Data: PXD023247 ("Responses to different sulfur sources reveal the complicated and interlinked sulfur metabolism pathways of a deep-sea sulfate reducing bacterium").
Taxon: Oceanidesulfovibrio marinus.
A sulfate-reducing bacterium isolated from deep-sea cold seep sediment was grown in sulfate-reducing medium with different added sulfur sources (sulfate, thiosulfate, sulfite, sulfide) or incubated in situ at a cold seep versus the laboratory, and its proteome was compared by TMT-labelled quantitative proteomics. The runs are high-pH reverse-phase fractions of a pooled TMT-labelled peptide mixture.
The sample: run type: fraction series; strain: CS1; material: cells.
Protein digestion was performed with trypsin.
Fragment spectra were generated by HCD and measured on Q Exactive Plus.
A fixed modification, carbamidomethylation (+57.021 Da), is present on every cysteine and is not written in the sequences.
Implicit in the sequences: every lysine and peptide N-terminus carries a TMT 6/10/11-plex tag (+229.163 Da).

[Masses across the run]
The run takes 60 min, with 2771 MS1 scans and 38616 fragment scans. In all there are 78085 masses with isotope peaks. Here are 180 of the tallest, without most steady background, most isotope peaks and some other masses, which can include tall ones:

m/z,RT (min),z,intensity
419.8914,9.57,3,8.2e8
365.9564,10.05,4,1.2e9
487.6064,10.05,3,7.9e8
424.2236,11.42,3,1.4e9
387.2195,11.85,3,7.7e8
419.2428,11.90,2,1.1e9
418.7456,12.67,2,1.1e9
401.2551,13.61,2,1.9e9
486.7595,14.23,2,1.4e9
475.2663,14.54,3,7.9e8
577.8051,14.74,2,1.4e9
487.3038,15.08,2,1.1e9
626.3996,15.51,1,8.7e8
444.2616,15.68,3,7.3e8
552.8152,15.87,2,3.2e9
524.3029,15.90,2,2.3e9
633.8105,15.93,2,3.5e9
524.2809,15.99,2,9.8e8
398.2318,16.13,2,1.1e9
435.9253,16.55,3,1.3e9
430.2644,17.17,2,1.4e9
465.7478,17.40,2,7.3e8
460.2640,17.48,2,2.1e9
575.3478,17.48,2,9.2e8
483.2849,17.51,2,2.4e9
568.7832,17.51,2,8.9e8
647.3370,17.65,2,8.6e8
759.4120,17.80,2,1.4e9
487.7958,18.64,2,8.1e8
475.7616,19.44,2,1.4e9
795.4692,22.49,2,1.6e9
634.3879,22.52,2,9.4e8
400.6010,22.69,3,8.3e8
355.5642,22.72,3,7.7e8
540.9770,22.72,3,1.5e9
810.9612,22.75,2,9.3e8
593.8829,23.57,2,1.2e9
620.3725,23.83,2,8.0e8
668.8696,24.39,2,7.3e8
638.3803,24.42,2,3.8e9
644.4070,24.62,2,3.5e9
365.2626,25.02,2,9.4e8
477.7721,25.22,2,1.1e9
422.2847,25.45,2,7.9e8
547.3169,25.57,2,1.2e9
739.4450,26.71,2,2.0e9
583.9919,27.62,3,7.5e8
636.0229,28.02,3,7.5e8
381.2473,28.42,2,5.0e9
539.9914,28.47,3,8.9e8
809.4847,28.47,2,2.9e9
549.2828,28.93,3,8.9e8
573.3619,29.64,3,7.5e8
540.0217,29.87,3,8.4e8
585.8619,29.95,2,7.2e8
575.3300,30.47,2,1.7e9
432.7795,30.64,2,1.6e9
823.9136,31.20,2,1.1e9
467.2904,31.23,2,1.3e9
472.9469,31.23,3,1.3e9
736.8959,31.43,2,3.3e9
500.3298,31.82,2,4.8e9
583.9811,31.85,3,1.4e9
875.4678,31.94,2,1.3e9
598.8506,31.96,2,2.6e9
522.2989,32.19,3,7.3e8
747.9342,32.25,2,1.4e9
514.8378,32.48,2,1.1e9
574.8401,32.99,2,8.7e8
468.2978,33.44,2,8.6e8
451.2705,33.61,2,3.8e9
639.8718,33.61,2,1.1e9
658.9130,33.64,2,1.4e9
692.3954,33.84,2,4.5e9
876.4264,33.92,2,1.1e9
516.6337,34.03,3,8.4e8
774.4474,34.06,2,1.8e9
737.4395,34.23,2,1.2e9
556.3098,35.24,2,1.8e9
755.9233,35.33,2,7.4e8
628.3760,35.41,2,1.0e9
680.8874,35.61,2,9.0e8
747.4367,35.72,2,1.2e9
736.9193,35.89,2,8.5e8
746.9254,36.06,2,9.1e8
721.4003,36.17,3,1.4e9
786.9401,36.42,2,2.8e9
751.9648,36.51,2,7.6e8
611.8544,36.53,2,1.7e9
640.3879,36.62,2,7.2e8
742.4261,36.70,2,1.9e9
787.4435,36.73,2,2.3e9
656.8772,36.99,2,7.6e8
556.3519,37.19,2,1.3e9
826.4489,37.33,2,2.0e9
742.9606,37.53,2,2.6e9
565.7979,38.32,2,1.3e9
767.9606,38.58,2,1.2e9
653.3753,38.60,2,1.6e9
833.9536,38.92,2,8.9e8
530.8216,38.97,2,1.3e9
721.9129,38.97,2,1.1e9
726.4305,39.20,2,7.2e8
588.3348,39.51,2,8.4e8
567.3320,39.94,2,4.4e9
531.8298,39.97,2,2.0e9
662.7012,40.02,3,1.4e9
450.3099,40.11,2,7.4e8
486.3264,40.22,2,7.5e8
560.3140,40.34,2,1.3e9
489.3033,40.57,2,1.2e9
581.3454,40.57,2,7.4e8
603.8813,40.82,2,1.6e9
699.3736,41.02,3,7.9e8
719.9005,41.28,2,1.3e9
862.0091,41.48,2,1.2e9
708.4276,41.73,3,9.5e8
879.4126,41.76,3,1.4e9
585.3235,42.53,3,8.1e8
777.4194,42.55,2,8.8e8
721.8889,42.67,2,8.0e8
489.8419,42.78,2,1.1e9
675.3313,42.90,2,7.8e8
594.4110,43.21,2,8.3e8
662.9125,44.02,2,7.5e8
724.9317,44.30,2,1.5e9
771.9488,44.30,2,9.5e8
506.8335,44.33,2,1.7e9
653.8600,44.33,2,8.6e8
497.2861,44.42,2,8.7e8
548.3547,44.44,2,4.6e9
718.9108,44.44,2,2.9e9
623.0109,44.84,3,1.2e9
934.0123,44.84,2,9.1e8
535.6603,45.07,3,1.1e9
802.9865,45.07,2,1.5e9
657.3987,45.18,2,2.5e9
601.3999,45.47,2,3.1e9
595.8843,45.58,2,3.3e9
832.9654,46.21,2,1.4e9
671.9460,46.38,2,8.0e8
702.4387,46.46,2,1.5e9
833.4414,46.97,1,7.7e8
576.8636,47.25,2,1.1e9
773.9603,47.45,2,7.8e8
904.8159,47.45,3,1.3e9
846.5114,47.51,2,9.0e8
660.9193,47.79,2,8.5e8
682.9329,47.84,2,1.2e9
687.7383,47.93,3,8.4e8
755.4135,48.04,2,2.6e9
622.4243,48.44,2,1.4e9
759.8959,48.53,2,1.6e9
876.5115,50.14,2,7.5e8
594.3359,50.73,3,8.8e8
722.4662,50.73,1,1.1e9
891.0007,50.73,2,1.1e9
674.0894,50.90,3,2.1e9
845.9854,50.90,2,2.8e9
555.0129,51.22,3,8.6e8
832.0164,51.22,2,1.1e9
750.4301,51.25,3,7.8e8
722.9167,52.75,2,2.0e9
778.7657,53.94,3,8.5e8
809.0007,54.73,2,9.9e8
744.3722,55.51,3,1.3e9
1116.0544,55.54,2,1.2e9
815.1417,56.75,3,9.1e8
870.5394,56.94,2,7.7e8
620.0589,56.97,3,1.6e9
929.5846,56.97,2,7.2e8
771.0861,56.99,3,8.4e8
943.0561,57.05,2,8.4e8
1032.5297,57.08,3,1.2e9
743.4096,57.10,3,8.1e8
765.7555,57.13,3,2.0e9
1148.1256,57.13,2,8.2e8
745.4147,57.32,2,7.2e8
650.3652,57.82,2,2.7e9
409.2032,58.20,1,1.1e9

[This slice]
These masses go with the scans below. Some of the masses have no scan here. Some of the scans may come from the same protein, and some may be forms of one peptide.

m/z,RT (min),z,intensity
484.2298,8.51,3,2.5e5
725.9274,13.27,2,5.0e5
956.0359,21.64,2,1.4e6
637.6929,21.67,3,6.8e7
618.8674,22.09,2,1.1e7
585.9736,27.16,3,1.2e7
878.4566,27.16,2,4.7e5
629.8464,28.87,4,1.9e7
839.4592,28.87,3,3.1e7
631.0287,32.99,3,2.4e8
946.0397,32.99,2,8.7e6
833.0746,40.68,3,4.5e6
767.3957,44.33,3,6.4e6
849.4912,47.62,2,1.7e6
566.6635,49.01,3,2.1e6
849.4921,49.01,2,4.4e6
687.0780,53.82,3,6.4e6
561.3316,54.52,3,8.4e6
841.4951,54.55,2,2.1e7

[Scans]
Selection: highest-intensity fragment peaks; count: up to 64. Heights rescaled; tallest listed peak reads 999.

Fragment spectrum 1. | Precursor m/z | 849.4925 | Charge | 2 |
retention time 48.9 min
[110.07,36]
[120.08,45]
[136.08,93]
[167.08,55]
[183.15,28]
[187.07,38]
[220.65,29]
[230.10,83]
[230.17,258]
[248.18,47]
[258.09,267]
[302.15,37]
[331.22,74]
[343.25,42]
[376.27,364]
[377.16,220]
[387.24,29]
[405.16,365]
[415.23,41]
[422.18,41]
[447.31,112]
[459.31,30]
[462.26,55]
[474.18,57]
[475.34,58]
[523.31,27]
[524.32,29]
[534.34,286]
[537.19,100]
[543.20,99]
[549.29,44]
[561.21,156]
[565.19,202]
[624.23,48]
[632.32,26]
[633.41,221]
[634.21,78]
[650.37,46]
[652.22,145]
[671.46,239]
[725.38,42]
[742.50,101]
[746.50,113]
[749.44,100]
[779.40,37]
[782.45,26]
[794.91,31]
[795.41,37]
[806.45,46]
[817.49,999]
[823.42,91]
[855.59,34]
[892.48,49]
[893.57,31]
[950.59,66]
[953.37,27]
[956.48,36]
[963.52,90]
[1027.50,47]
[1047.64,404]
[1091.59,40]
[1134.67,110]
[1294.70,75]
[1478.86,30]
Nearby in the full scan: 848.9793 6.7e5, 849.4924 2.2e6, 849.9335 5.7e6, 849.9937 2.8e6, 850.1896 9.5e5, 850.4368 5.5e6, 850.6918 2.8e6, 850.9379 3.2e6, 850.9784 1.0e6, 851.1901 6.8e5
Proposed sequence: TMSM[+15.9949]FLAPVVK
Est. probability: 99%
From: Translation initiation factor IF-3 (infC, A0A6P1ZKN5)
Assigned peaks:
- imm F, 120.08
- intact tag, 230.17
- b1, 331.22
- y1, 376.27
- b2, 462.26
- y2, 475.34
- b3, 549.29
- b4-CH4SO, 632.32
- y4, 671.46
- y5, 742.50
- b5-CH4SO, 779.40
- precursor-CH4SO 2+, 817.49
- y6, 855.59
- b6-CH4SO, 892.48
- b6, 956.48
- b7-CH4SO, 963.52

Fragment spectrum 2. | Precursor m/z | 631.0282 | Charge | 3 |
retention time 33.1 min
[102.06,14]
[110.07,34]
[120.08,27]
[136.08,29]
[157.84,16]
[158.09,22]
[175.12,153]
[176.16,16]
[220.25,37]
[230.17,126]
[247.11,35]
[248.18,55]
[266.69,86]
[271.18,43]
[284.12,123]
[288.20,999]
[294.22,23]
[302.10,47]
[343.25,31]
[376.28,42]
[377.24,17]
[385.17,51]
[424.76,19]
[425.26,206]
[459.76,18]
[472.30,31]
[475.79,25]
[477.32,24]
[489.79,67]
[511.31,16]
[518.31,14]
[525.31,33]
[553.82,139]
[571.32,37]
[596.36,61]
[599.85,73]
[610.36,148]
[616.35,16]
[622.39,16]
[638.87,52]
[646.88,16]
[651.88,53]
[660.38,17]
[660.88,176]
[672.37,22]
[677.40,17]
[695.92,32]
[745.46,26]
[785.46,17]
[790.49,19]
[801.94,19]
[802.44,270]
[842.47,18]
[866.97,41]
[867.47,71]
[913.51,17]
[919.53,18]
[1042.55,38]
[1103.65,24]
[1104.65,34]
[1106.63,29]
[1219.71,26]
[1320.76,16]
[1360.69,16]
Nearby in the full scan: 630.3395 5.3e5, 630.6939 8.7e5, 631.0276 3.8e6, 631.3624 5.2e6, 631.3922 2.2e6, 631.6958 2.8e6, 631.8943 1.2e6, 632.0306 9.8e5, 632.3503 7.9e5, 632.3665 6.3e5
Proposed sequence: KFDEAGITPADIR
Est. probability: 99%
From: Phenylacetate-coenzyme A ligase (E8L03_02535, A0ABX6NE47)
Assigned peaks:
- imm E, 102.06
- imm F, 120.08
- y1-NH3, 158.09
- y1, 175.12
- intact tag, 230.17
- y2-NH3, 271.18
- int. PAD, 284.12
- y2, 288.20
- b1 2+, 294.22
- int. TPAD, 385.17
- b3 2+, 425.26
- b4 2+, 489.79
- b5 2+, 525.31
- b6 2+, 553.82
- y5, 571.32
- b7 2+, 610.36
- b8-H2O 2+, 651.88
- b8 2+, 660.88
- y6, 672.37
- y7, 785.46
- b11 2+, 802.44
- y8, 842.47
- y9, 913.51
- y10, 1042.55
- b6, 1106.63
- b7, 1219.71
- b8, 1320.76

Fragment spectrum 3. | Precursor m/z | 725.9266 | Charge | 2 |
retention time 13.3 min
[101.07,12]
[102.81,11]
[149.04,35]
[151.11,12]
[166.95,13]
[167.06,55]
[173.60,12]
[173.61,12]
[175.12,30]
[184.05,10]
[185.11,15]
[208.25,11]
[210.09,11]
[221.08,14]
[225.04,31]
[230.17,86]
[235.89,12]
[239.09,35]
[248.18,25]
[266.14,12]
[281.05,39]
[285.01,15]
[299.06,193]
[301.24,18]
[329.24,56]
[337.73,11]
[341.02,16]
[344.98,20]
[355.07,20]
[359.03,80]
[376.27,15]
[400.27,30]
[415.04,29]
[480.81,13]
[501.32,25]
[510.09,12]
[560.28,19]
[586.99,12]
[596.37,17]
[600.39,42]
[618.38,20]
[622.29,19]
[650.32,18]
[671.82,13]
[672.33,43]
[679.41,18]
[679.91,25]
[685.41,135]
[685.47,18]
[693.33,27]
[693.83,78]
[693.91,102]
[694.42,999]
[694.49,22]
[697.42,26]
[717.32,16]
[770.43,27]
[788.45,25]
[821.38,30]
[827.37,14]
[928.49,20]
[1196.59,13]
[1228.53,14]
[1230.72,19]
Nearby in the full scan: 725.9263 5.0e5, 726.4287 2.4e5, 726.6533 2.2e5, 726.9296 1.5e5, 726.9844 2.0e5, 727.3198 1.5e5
Proposed sequence: not identified

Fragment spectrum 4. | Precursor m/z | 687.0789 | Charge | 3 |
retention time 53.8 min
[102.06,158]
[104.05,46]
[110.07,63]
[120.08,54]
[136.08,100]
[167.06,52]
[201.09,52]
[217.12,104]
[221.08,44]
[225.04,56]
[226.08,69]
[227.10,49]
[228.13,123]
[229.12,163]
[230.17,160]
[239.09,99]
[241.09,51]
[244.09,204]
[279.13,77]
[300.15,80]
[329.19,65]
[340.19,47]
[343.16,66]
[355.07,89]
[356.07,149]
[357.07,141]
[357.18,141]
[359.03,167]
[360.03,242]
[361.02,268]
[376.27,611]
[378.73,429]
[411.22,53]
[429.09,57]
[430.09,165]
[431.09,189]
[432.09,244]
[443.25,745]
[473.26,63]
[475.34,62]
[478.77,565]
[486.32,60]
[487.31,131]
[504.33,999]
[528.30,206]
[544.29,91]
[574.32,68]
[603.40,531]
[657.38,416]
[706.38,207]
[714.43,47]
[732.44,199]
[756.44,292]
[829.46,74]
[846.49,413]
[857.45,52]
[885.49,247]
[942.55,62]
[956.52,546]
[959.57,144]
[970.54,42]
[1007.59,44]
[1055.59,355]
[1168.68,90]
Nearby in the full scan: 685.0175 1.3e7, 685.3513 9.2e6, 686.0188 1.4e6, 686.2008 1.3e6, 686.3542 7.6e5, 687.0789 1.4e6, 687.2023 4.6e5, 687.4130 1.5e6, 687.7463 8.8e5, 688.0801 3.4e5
Proposed sequence: EQLRAEVIERLN[+0.9840]K selected as M+2
Est. probability: 80%
From: ABC transporter substrate-binding protein (DQK91_00805, A0A6P1ZPN6), if the peptide is right
Assigned peaks:
- imm E, 102.06
- y1, 376.27
- b4 2+, 378.73
- b6 2+, 478.77
- b7 2+, 528.30
- b4, 756.44
- b6, 956.52
- b7, 1055.59
- b8, 1168.68

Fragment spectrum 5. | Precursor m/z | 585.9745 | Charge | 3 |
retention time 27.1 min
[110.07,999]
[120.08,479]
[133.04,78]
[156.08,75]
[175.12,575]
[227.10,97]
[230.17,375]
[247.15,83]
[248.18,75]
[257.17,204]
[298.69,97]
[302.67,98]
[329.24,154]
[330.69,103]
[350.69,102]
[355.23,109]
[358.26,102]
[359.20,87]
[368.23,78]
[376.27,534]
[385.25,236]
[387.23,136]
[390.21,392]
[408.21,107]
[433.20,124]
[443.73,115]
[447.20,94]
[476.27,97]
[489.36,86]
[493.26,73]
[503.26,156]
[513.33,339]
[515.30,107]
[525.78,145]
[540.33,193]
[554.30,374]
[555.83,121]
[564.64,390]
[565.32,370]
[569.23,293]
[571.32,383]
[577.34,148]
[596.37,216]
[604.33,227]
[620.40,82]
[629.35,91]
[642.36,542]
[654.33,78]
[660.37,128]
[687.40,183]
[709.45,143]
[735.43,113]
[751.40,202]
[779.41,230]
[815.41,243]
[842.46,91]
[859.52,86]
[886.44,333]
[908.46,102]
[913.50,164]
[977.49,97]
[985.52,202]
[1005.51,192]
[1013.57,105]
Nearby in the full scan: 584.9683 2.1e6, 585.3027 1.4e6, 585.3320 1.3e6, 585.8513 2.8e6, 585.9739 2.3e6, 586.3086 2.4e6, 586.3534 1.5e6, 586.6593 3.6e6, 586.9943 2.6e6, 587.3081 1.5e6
Proposed sequence: M[+15.9949]VQFPEHAGEPLR
Est. probability: 98%
From: Uncharacterized protein (DQK91_06465, A0A6P1ZJ76)
Assigned peaks:
- imm H, 110.07
- imm F, 120.08
- y1, 175.12
- int. PE, 227.10
- intact tag, 230.17
- y3-NH3, 368.23
- y3, 385.25
- y7 2+, 390.21
- b2, 476.27
- y9 2+, 503.26
- b3-CH4SO, 540.33
- precursor-CH4SO 3+, 564.64
- y5, 571.32
- b3, 604.33
- y6, 642.36
- b4-CH4SO, 687.40
- b4, 751.40
- y7, 779.41
- y8, 908.46
- b6-CH4SO, 913.50
- b6, 977.49
- y9, 1005.51

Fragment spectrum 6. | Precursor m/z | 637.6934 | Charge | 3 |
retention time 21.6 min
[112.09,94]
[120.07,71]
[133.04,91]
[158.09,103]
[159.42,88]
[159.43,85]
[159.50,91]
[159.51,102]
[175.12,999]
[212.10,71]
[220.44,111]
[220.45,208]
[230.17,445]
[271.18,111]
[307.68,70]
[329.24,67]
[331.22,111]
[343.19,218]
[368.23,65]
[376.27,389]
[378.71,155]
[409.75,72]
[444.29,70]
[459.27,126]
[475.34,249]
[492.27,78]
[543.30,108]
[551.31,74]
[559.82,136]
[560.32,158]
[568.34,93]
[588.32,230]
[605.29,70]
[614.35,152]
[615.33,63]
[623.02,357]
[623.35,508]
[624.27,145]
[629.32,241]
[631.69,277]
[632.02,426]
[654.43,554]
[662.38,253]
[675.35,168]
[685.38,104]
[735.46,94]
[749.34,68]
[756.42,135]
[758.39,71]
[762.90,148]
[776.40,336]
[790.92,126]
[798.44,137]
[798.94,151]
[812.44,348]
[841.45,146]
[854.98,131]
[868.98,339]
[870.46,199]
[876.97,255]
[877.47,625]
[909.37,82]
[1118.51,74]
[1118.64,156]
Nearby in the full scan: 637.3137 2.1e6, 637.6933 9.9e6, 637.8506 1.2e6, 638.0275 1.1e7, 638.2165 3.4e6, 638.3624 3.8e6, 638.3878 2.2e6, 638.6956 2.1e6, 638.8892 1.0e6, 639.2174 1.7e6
Proposed sequence: TQESTPNNRPLGVLR
Est. probability: 99%
From: Uncharacterized protein (DQK91_06465, A0A6P1ZJ76)
Assigned peaks:
- imm R-NH3, 112.09
- y1-NH3, 158.09
- y1, 175.12
- int. PN, 212.10
- intact tag, 230.17
- y2-NH3, 271.18
- b1, 331.22
- y4, 444.29
- b2, 459.27
- y10-NH3 2+, 559.82
- a3, 560.32
- y10 2+, 568.34
- b3, 588.32
- b9 2+, 629.32
- precursor-H2O 3+, 631.69
- precursor-NH3 3+, 632.02
- y6, 654.43
- y12 2+, 662.38
- b4, 675.35
- b5-H2O, 758.39
- b12 2+, 762.90
- b5, 776.40
- y14 2+, 790.92
- b13 2+, 812.44
- b14 2+, 868.98
- y10-NH3, 1118.64

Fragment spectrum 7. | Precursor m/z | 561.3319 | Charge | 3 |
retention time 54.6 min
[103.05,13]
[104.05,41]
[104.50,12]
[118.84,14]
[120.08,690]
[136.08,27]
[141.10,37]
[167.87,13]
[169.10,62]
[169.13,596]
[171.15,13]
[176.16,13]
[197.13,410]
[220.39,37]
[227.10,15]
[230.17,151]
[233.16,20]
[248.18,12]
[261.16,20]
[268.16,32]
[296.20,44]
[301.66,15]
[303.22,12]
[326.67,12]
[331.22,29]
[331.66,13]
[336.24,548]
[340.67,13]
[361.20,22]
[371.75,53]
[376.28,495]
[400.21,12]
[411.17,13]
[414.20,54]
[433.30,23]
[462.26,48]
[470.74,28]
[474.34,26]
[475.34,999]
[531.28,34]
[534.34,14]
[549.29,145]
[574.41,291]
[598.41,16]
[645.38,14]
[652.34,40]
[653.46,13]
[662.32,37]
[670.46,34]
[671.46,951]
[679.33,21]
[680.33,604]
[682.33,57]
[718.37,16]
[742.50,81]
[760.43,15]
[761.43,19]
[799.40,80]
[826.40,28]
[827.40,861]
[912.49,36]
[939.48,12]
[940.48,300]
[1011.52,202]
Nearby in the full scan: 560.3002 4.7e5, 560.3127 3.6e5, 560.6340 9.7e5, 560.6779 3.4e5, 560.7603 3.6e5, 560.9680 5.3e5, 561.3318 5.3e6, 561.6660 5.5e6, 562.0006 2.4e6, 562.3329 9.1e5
Compared with scan 1, this peptide measures about 16.00 Da lighter. Shared peaks include that scan's b1, b2, b3, y1, y2, y4 and y5. Moved by the same mass: scan 1's b6 to 940.48.
Proposed sequence: TMSMFLAPVVK
Est. probability: 99%
From: Translation initiation factor IF-3 (infC, A0A6P1ZKN5)
Assigned peaks:
- imm M, 104.05
- imm F, 120.08
- int. AP-CO, 141.10
- int. AP, 169.10
- int. PV-CO, 169.13
- int. PV, 197.13
- intact tag, 230.17
- int. FL-CO, 233.16
- int. FL, 261.16
- int. APV, 268.16
- int. PVV, 296.20
- a1, 303.22
- b1, 331.22
- y4 2+, 336.24
- y5 2+, 371.75
- y1, 376.28
- b2, 462.26
- y2, 475.34
- b3-H2O, 531.28
- b3, 549.29
- y3, 574.41
- a4, 652.34
- y4-H2O, 653.46
- b4-H2O, 662.32
- y4, 671.46
- b4, 680.33
- y5, 742.50
- a5, 799.40
- b5, 827.40
- a6, 912.49
- b6, 940.48
- b7, 1011.52

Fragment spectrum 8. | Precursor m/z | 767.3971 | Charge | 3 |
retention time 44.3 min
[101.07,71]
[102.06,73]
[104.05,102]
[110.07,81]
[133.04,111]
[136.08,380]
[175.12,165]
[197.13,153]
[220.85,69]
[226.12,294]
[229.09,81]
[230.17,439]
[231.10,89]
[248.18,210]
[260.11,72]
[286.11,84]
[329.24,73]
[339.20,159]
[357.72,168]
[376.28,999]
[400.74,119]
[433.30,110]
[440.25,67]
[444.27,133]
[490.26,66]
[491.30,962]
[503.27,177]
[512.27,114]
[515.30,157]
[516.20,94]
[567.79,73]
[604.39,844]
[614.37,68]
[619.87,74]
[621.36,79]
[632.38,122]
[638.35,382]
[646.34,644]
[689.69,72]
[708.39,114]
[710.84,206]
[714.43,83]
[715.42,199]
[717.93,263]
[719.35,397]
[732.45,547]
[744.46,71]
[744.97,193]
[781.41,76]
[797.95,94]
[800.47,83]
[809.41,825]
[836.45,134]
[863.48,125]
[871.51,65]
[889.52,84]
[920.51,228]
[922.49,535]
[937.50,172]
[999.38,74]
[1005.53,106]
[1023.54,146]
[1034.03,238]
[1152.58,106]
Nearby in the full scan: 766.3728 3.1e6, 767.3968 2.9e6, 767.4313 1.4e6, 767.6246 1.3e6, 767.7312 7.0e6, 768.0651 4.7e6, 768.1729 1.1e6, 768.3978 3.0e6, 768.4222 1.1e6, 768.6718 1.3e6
Proposed sequence: VDAMYLTENNGMQLDK
Est. probability: 99%
From: ABC transporter substrate-binding protein (DQK91_00805, A0A6P1ZPN6)
Assigned peaks:
- imm Q, 101.07
- imm E, 102.06
- imm M, 104.05
- imm Y, 136.08
- int. NN, 229.09
- intact tag, 230.17
- int. TE, 231.10
- int. MQ, 260.11
- int. NNG, 286.11
- b1, 329.24
- y4-H2O 2+, 357.72
- y1, 376.28
- b2, 444.27
- y2, 491.30
- b3, 515.30
- y3, 604.39
- b4, 646.34
- y4-H2O, 714.43
- y4-NH3, 715.42
- y4, 732.45
- a5, 781.41
- b5, 809.41
- y5, 863.48
- y6, 920.51
- b6, 922.49
- b7-H2O, 1005.53
- b7, 1023.54
- b8, 1152.58

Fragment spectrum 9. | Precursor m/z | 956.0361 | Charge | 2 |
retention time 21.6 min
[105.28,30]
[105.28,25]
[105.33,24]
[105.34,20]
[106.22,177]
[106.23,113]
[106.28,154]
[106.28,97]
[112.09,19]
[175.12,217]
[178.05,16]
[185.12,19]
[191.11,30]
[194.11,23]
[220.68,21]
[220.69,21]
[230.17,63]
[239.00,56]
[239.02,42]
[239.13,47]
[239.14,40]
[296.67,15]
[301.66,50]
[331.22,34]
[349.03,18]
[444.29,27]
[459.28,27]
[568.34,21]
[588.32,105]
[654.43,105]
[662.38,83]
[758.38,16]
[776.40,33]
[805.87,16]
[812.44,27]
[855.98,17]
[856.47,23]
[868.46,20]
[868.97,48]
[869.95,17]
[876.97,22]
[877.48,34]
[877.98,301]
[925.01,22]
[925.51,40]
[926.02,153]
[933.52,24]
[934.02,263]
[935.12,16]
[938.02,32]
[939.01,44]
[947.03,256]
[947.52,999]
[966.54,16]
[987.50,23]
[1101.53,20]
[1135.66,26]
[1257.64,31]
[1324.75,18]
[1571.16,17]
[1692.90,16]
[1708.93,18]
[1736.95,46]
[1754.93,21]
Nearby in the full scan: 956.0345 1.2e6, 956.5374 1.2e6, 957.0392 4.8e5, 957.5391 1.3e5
Same neutral mass as scan 6, at another charge and at about the same time. Recurring here: that scan's b5, b13 2+, b14 2+, y1, y4, y6, y10 2+ and y12 2+.
Proposed sequence: TQESTPNNRPLGVLR
Est. probability: 99%
From: Uncharacterized protein (DQK91_06465, A0A6P1ZJ76)
Assigned peaks:
- imm R-NH3, 112.09
- y1, 175.12
- intact tag, 230.17
- b1, 331.22
- y4, 444.29
- b2, 459.28
- y10 2+, 568.34
- b3, 588.32
- y6, 654.43
- y12 2+, 662.38
- b5-H2O, 758.38
- b5, 776.40
- b13 2+, 812.44
- b14 2+, 868.97
- precursor-H2O 2+, 947.03
- precursor-NH3 2+, 947.52
- b7, 987.50
- b8, 1101.53
- y10, 1135.66
- b9, 1257.64
- b14, 1736.95

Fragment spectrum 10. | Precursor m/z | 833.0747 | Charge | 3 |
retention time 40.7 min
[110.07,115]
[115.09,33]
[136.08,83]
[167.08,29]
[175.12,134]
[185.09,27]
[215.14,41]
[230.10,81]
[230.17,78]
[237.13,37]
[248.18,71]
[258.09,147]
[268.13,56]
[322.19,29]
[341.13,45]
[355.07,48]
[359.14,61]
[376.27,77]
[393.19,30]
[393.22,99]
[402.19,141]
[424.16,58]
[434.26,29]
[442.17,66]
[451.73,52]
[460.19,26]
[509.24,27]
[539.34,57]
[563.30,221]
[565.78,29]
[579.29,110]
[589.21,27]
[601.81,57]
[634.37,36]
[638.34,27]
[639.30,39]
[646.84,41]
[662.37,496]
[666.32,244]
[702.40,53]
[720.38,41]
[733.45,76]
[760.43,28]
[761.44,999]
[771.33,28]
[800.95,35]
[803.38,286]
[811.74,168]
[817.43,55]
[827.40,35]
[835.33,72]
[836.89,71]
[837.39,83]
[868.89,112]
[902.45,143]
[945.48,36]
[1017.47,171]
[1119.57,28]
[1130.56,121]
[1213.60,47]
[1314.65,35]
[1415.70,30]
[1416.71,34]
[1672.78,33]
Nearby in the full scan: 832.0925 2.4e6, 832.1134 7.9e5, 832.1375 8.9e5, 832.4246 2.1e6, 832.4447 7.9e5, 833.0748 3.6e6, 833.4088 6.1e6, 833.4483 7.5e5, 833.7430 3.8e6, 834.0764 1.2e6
Proposed sequence: GFEVVPCTTM[+15.9949]LDVHSGEAFR
Est. probability: 99%
From: ABC transporter substrate-binding protein (DQK91_00805, A0A6P1ZPN6)
Assigned peaks:
- imm H, 110.07
- y1, 175.12
- int. PC-CO, 230.10
- intact tag, 230.17
- int. VH, 237.13
- int. PC, 258.09
- y2, 322.19
- int. PCT-H2O, 341.13
- int. PCT, 359.14
- y7-H2O 2+, 393.19
- y3, 393.22
- y7 2+, 402.19
- b2, 434.26
- y8 2+, 451.73
- int. PCTT, 460.19
- y9 2+, 509.24
- b3, 563.30
- y10 2+, 565.78
- y5, 579.29
- a4, 634.37
- y11 2+, 639.30
- b4, 662.37
- y6, 666.32
- a5, 733.45
- b5, 761.44
- y7, 803.38
- precursor-CH4SO 3+, 811.74
- precursor-NH3 3+, 827.40
- y15-CH4SO 2+, 836.89
- y15-CH4SO 2+ M+1, 837.39
- y15 2+, 868.89
- y8, 902.45
- y9, 1017.47
- b8, 1119.57
- y10, 1130.56
- y11-CH4SO, 1213.60
- y12-CH4SO, 1314.65
- y15-CH4SO, 1672.78

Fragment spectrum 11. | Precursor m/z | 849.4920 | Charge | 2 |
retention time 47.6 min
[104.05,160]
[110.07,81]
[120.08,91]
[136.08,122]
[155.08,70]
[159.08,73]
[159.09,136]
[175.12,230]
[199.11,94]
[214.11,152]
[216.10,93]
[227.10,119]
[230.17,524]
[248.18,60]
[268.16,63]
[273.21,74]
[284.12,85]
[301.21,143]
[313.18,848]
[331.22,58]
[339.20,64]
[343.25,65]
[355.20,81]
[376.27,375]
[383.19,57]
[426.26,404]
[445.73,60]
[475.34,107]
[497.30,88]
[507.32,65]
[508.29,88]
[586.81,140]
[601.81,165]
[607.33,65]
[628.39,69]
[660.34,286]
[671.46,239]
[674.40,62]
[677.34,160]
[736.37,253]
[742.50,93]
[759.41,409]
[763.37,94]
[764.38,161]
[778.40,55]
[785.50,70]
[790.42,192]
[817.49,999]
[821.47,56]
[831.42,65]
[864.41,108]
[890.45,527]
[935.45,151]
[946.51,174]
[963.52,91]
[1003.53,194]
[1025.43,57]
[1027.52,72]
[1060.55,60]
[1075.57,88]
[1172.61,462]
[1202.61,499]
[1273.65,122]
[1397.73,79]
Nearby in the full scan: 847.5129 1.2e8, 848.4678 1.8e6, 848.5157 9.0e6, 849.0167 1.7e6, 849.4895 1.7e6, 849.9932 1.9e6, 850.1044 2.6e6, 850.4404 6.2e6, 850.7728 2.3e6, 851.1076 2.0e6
Same precursor as scan 1. Shared peaks include that scan's b1, y1, y2, y4 and y5.
Proposed sequence: TMSM[+15.9949]FLAPVVK
Est. probability: 60%
Could also be: TM[+15.9949]SMFLAPVVK 30%
These differ only in where the modification sits.
From: Translation initiation factor IF-3 (infC, A0A6P1ZKN5)
Assigned peaks (top candidate):
- imm M, 104.05
- imm F, 120.08
- intact tag, 230.17
- b1, 331.22
- y1, 376.27
- y2, 475.34
- y4, 671.46
- y5, 742.50
- precursor-CH4SO 2+, 817.49
- b7-CH4SO, 963.52
- b7, 1027.52
Apparently also in the isolation window: SEVDVMIGTGGTPEGVLSACAIR, 3+, precursor 850.10. Ions: y1 175.12, b4 660.34, y6 677.34, b5 759.41, y7 790.42, b6 890.45, y9 946.51, b7 1003.53, b8 1060.55, y11 1172.61, y12 1273.65

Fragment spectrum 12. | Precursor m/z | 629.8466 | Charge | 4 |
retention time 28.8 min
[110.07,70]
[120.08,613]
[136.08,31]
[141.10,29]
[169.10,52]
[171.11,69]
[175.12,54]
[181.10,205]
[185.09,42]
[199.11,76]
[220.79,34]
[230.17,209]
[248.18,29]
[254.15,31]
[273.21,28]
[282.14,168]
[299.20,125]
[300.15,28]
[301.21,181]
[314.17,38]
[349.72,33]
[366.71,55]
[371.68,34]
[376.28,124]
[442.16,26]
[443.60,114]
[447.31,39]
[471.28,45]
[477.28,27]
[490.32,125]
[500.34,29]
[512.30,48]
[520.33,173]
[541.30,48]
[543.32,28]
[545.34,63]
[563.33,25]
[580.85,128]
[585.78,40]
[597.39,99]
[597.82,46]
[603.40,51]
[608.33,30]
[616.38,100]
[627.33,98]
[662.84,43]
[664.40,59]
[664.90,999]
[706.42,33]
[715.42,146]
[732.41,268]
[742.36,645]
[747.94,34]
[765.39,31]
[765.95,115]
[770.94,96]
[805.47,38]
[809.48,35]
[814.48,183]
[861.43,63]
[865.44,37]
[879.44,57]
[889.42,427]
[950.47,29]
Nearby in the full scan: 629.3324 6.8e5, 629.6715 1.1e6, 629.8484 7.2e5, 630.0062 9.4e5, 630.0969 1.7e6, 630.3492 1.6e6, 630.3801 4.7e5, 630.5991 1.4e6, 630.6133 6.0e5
Proposed sequence: APNDDFPTTPAAKPDGSK
Est. probability: 99%
From: ABC transporter substrate-binding protein (DQK91_00805, A0A6P1ZPN6)
Assigned peaks:
- imm F, 120.08
- int. PA-CO, 141.10
- int. PA, 169.10
- int. PT-CO, 171.11
- int. PT-H2O, 181.10
- int. PT, 199.11
- intact tag, 230.17
- a1, 273.21
- int. PTT-H2O, 282.14
- int. PTT, 300.15
- b1, 301.21
- y5 2+, 366.71
- y1, 376.28
- int. PNDD, 442.16
- y9 3+, 443.60
- y10 3+, 477.28
- int. AAK, 500.34
- b3, 512.30
- y3, 520.33
- y12 3+, 543.32
- y6 2+, 545.34
- y7 2+, 580.85
- int. PAAK, 597.39
- y8 2+, 616.38
- b4, 627.33
- y9 2+, 664.90
- y10-H2O 2+, 706.42
- y10 2+, 715.42
- y5, 732.41
- b5, 742.36
- y11 2+, 765.95
- y12-H2O 2+, 805.47
- y12 2+, 814.48
- a6, 861.43
- b6, 889.42

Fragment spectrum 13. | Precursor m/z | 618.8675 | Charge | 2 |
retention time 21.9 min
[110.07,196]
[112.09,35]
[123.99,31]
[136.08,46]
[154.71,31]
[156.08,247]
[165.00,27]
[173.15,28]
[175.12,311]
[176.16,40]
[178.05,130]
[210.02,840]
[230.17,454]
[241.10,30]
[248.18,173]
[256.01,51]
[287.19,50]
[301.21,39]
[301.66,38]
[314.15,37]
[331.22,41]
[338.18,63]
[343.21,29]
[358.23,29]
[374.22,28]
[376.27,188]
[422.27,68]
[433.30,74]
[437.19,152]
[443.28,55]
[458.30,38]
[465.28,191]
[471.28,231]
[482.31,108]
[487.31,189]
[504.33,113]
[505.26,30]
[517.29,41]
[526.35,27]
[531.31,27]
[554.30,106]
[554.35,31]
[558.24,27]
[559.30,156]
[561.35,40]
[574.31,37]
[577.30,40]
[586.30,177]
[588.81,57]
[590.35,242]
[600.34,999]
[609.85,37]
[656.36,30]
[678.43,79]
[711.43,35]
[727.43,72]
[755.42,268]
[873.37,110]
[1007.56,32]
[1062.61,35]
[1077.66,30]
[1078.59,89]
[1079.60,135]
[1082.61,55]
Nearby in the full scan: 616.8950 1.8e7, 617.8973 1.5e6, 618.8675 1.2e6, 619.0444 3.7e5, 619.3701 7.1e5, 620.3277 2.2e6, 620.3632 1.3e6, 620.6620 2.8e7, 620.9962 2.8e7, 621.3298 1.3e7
Proposed sequence: GSGQPVPPLR
Est. probability: 99%
From: Amino acid transporter (DQK91_21275, A0A6P1ZAS2)
Assigned peaks:
- imm R-NH3, 112.09
- y1, 175.12
- intact tag, 230.17
- b1, 287.19
- b2, 374.22
- y4-NH3, 465.28
- y4, 482.31
- a4, 531.31
- b4, 559.30
- b5, 656.36
- y6, 678.43
- a6, 727.43
- b6, 755.42
- b9, 1062.61

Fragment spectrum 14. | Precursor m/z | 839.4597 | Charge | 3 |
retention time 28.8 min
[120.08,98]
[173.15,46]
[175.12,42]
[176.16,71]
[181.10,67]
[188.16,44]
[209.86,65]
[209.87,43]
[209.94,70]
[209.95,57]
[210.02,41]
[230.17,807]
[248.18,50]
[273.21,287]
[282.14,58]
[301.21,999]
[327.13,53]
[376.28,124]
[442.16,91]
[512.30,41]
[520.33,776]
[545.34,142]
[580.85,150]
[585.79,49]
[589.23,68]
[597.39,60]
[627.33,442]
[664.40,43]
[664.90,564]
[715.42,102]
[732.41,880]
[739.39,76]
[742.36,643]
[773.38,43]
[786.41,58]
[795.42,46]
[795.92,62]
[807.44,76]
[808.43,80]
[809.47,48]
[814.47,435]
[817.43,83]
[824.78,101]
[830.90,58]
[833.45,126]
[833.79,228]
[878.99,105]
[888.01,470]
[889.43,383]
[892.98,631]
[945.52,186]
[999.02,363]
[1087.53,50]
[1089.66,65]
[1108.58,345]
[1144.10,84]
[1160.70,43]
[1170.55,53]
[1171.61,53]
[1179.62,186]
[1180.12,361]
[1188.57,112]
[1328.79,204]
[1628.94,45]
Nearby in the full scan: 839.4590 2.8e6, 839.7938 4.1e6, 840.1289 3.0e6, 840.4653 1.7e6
Same neutral mass as scan 12, at another charge and at about the same time. Shared peaks include that scan's y1, y3, y5, y6 2+, y7 2+, y9 2+, y10 2+ and y12 2+.
Proposed sequence: APNDDFPTTPAAKPDGSK
Est. probability: 99%
From: ABC transporter substrate-binding protein (DQK91_00805, A0A6P1ZPN6)
Assigned peaks:
- imm F, 120.08
- intact tag, 230.17
- a1, 273.21
- b1, 301.21
- int. PND, 327.13
- y1, 376.28
- int. PNDD, 442.16
- b3, 512.30
- y3, 520.33
- y6 2+, 545.34
- y7 2+, 580.85
- int. PNDDF, 589.23
- int. PAAK, 597.39
- b4, 627.33
- y9 2+, 664.90
- y10 2+, 715.42
- y5, 732.41
- y17 3+, 739.39
- b5, 742.36
- int. PAAKPD, 809.47
- y12 2+, 814.47
- precursor-H2O 3+, 833.45
- precursor-NH3 3+, 833.79
- y13 2+, 888.01
- b6, 889.43
- b13 2+, 892.98
- y14 2+, 945.52
- b15 2+, 999.02
- b8, 1087.53
- y6, 1089.66
- y17 2+, 1108.58
- y7, 1160.70
- b9, 1188.57
- y9, 1328.79

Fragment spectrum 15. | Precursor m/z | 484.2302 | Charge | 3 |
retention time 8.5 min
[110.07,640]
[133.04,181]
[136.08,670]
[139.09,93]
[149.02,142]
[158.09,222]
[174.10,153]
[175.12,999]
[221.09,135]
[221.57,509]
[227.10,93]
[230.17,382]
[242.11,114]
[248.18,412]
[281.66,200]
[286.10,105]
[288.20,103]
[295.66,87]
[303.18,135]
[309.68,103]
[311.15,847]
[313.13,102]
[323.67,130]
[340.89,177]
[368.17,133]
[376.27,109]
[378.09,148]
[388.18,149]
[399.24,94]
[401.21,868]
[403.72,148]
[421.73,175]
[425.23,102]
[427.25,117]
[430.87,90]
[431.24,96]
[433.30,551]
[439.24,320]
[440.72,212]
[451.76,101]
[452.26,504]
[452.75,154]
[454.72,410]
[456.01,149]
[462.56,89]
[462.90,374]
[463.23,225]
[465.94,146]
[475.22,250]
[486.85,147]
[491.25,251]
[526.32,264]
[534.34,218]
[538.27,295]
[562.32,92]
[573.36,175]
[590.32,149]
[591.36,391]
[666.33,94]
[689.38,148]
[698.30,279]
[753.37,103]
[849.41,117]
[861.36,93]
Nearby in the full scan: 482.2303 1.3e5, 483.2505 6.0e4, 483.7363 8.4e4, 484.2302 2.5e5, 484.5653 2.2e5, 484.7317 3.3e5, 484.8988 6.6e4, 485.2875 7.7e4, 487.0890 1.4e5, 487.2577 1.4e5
Proposed sequence: M[+15.9949]NVYCHPER
Est. probability: 99%
From: Protein FdhD (fdhD, A0A6P1ZD38)
Assigned peaks:
- imm H, 110.07
- imm C(cam), 133.04
- imm Y, 136.08
- y1-NH3, 158.09
- y1, 175.12
- intact tag, 230.17
- y3, 401.21
- b2-CH4SO, 427.25
- b2, 491.25
- b3-CH4SO, 526.32
- y4, 538.27
- a3, 562.32
- b3, 590.32
- b4-CH4SO, 689.38
- y5, 698.30
- b4, 753.37
- b5-CH4SO, 849.41
- y6, 861.36

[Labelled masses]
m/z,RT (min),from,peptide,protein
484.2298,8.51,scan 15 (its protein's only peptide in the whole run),M[+15.9949]NVYCHPER,fdhD (rests on one peptide)
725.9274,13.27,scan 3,unlabelled,-
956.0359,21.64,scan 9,TQESTPNNRPLGVLR,Uncharacterized protein (A0A6P1ZJ76)
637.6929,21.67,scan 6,TQESTPNNRPLGVLR,Uncharacterized protein (A0A6P1ZJ76)
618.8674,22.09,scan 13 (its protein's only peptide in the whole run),GSGQPVPPLR,Amino acid transporter (A0A6P1ZAS2) (rests on one peptide)
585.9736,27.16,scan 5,M[+15.9949]VQFPEHAGEPLR,Uncharacterized protein (A0A6P1ZJ76)
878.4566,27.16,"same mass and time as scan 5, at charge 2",M[+15.9949]VQFPEHAGEPLR,Uncharacterized protein (A0A6P1ZJ76)
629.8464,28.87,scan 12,APNDDFPTTPAAKPDGSK,ABC transporter substrate-binding protein (A0A6P1ZPN6)
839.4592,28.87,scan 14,APNDDFPTTPAAKPDGSK,ABC transporter substrate-binding protein (A0A6P1ZPN6)
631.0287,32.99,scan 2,KFDEAGITPADIR,Phenylacetate-coenzyme A ligase (A0ABX6NE47)
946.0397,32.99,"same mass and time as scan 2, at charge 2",KFDEAGITPADIR,Phenylacetate-coenzyme A ligase (A0ABX6NE47)
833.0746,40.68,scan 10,GFEVVPCTTM[+15.9949]LDVHSGEAFR,ABC transporter substrate-binding protein (A0A6P1ZPN6)
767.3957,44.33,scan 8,VDAMYLTENNGMQLDK,ABC transporter substrate-binding protein (A0A6P1ZPN6)
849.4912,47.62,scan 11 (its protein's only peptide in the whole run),TMSM[+15.9949]FLAPVVK (site uncertain),infC (rests on one peptide)
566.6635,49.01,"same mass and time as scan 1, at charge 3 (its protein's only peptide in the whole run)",TMSM[+15.9949]FLAPVVK,infC (rests on one peptide)
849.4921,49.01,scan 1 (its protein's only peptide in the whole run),TMSM[+15.9949]FLAPVVK,infC (rests on one peptide)
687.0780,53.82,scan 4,EQLRAEVIERLN[+0.9840]K selected as M+2 (uncertain),"ABC transporter substrate-binding protein (A0A6P1ZPN6), if the peptide is right"
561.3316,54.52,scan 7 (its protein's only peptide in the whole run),TMSMFLAPVVK,infC (rests on one peptide)
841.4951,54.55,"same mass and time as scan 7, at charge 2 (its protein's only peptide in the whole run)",TMSMFLAPVVK,infC (rests on one peptide)

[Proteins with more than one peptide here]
- Scans 5, 6 and 9: 2 peptides of Uncharacterized protein (DQK91_06465, A0A6P1ZJ76). These scans cover residues 2-16 and 42-54 of its 113 residues.
- Scans 8, 10, 12 and 14: 3 peptides of ABC transporter substrate-binding protein (DQK91_00805, A0A6P1ZPN6). These scans cover residues 28-45, 240-259 and 272-287 of its 393 residues. Scan 4 may belong here too.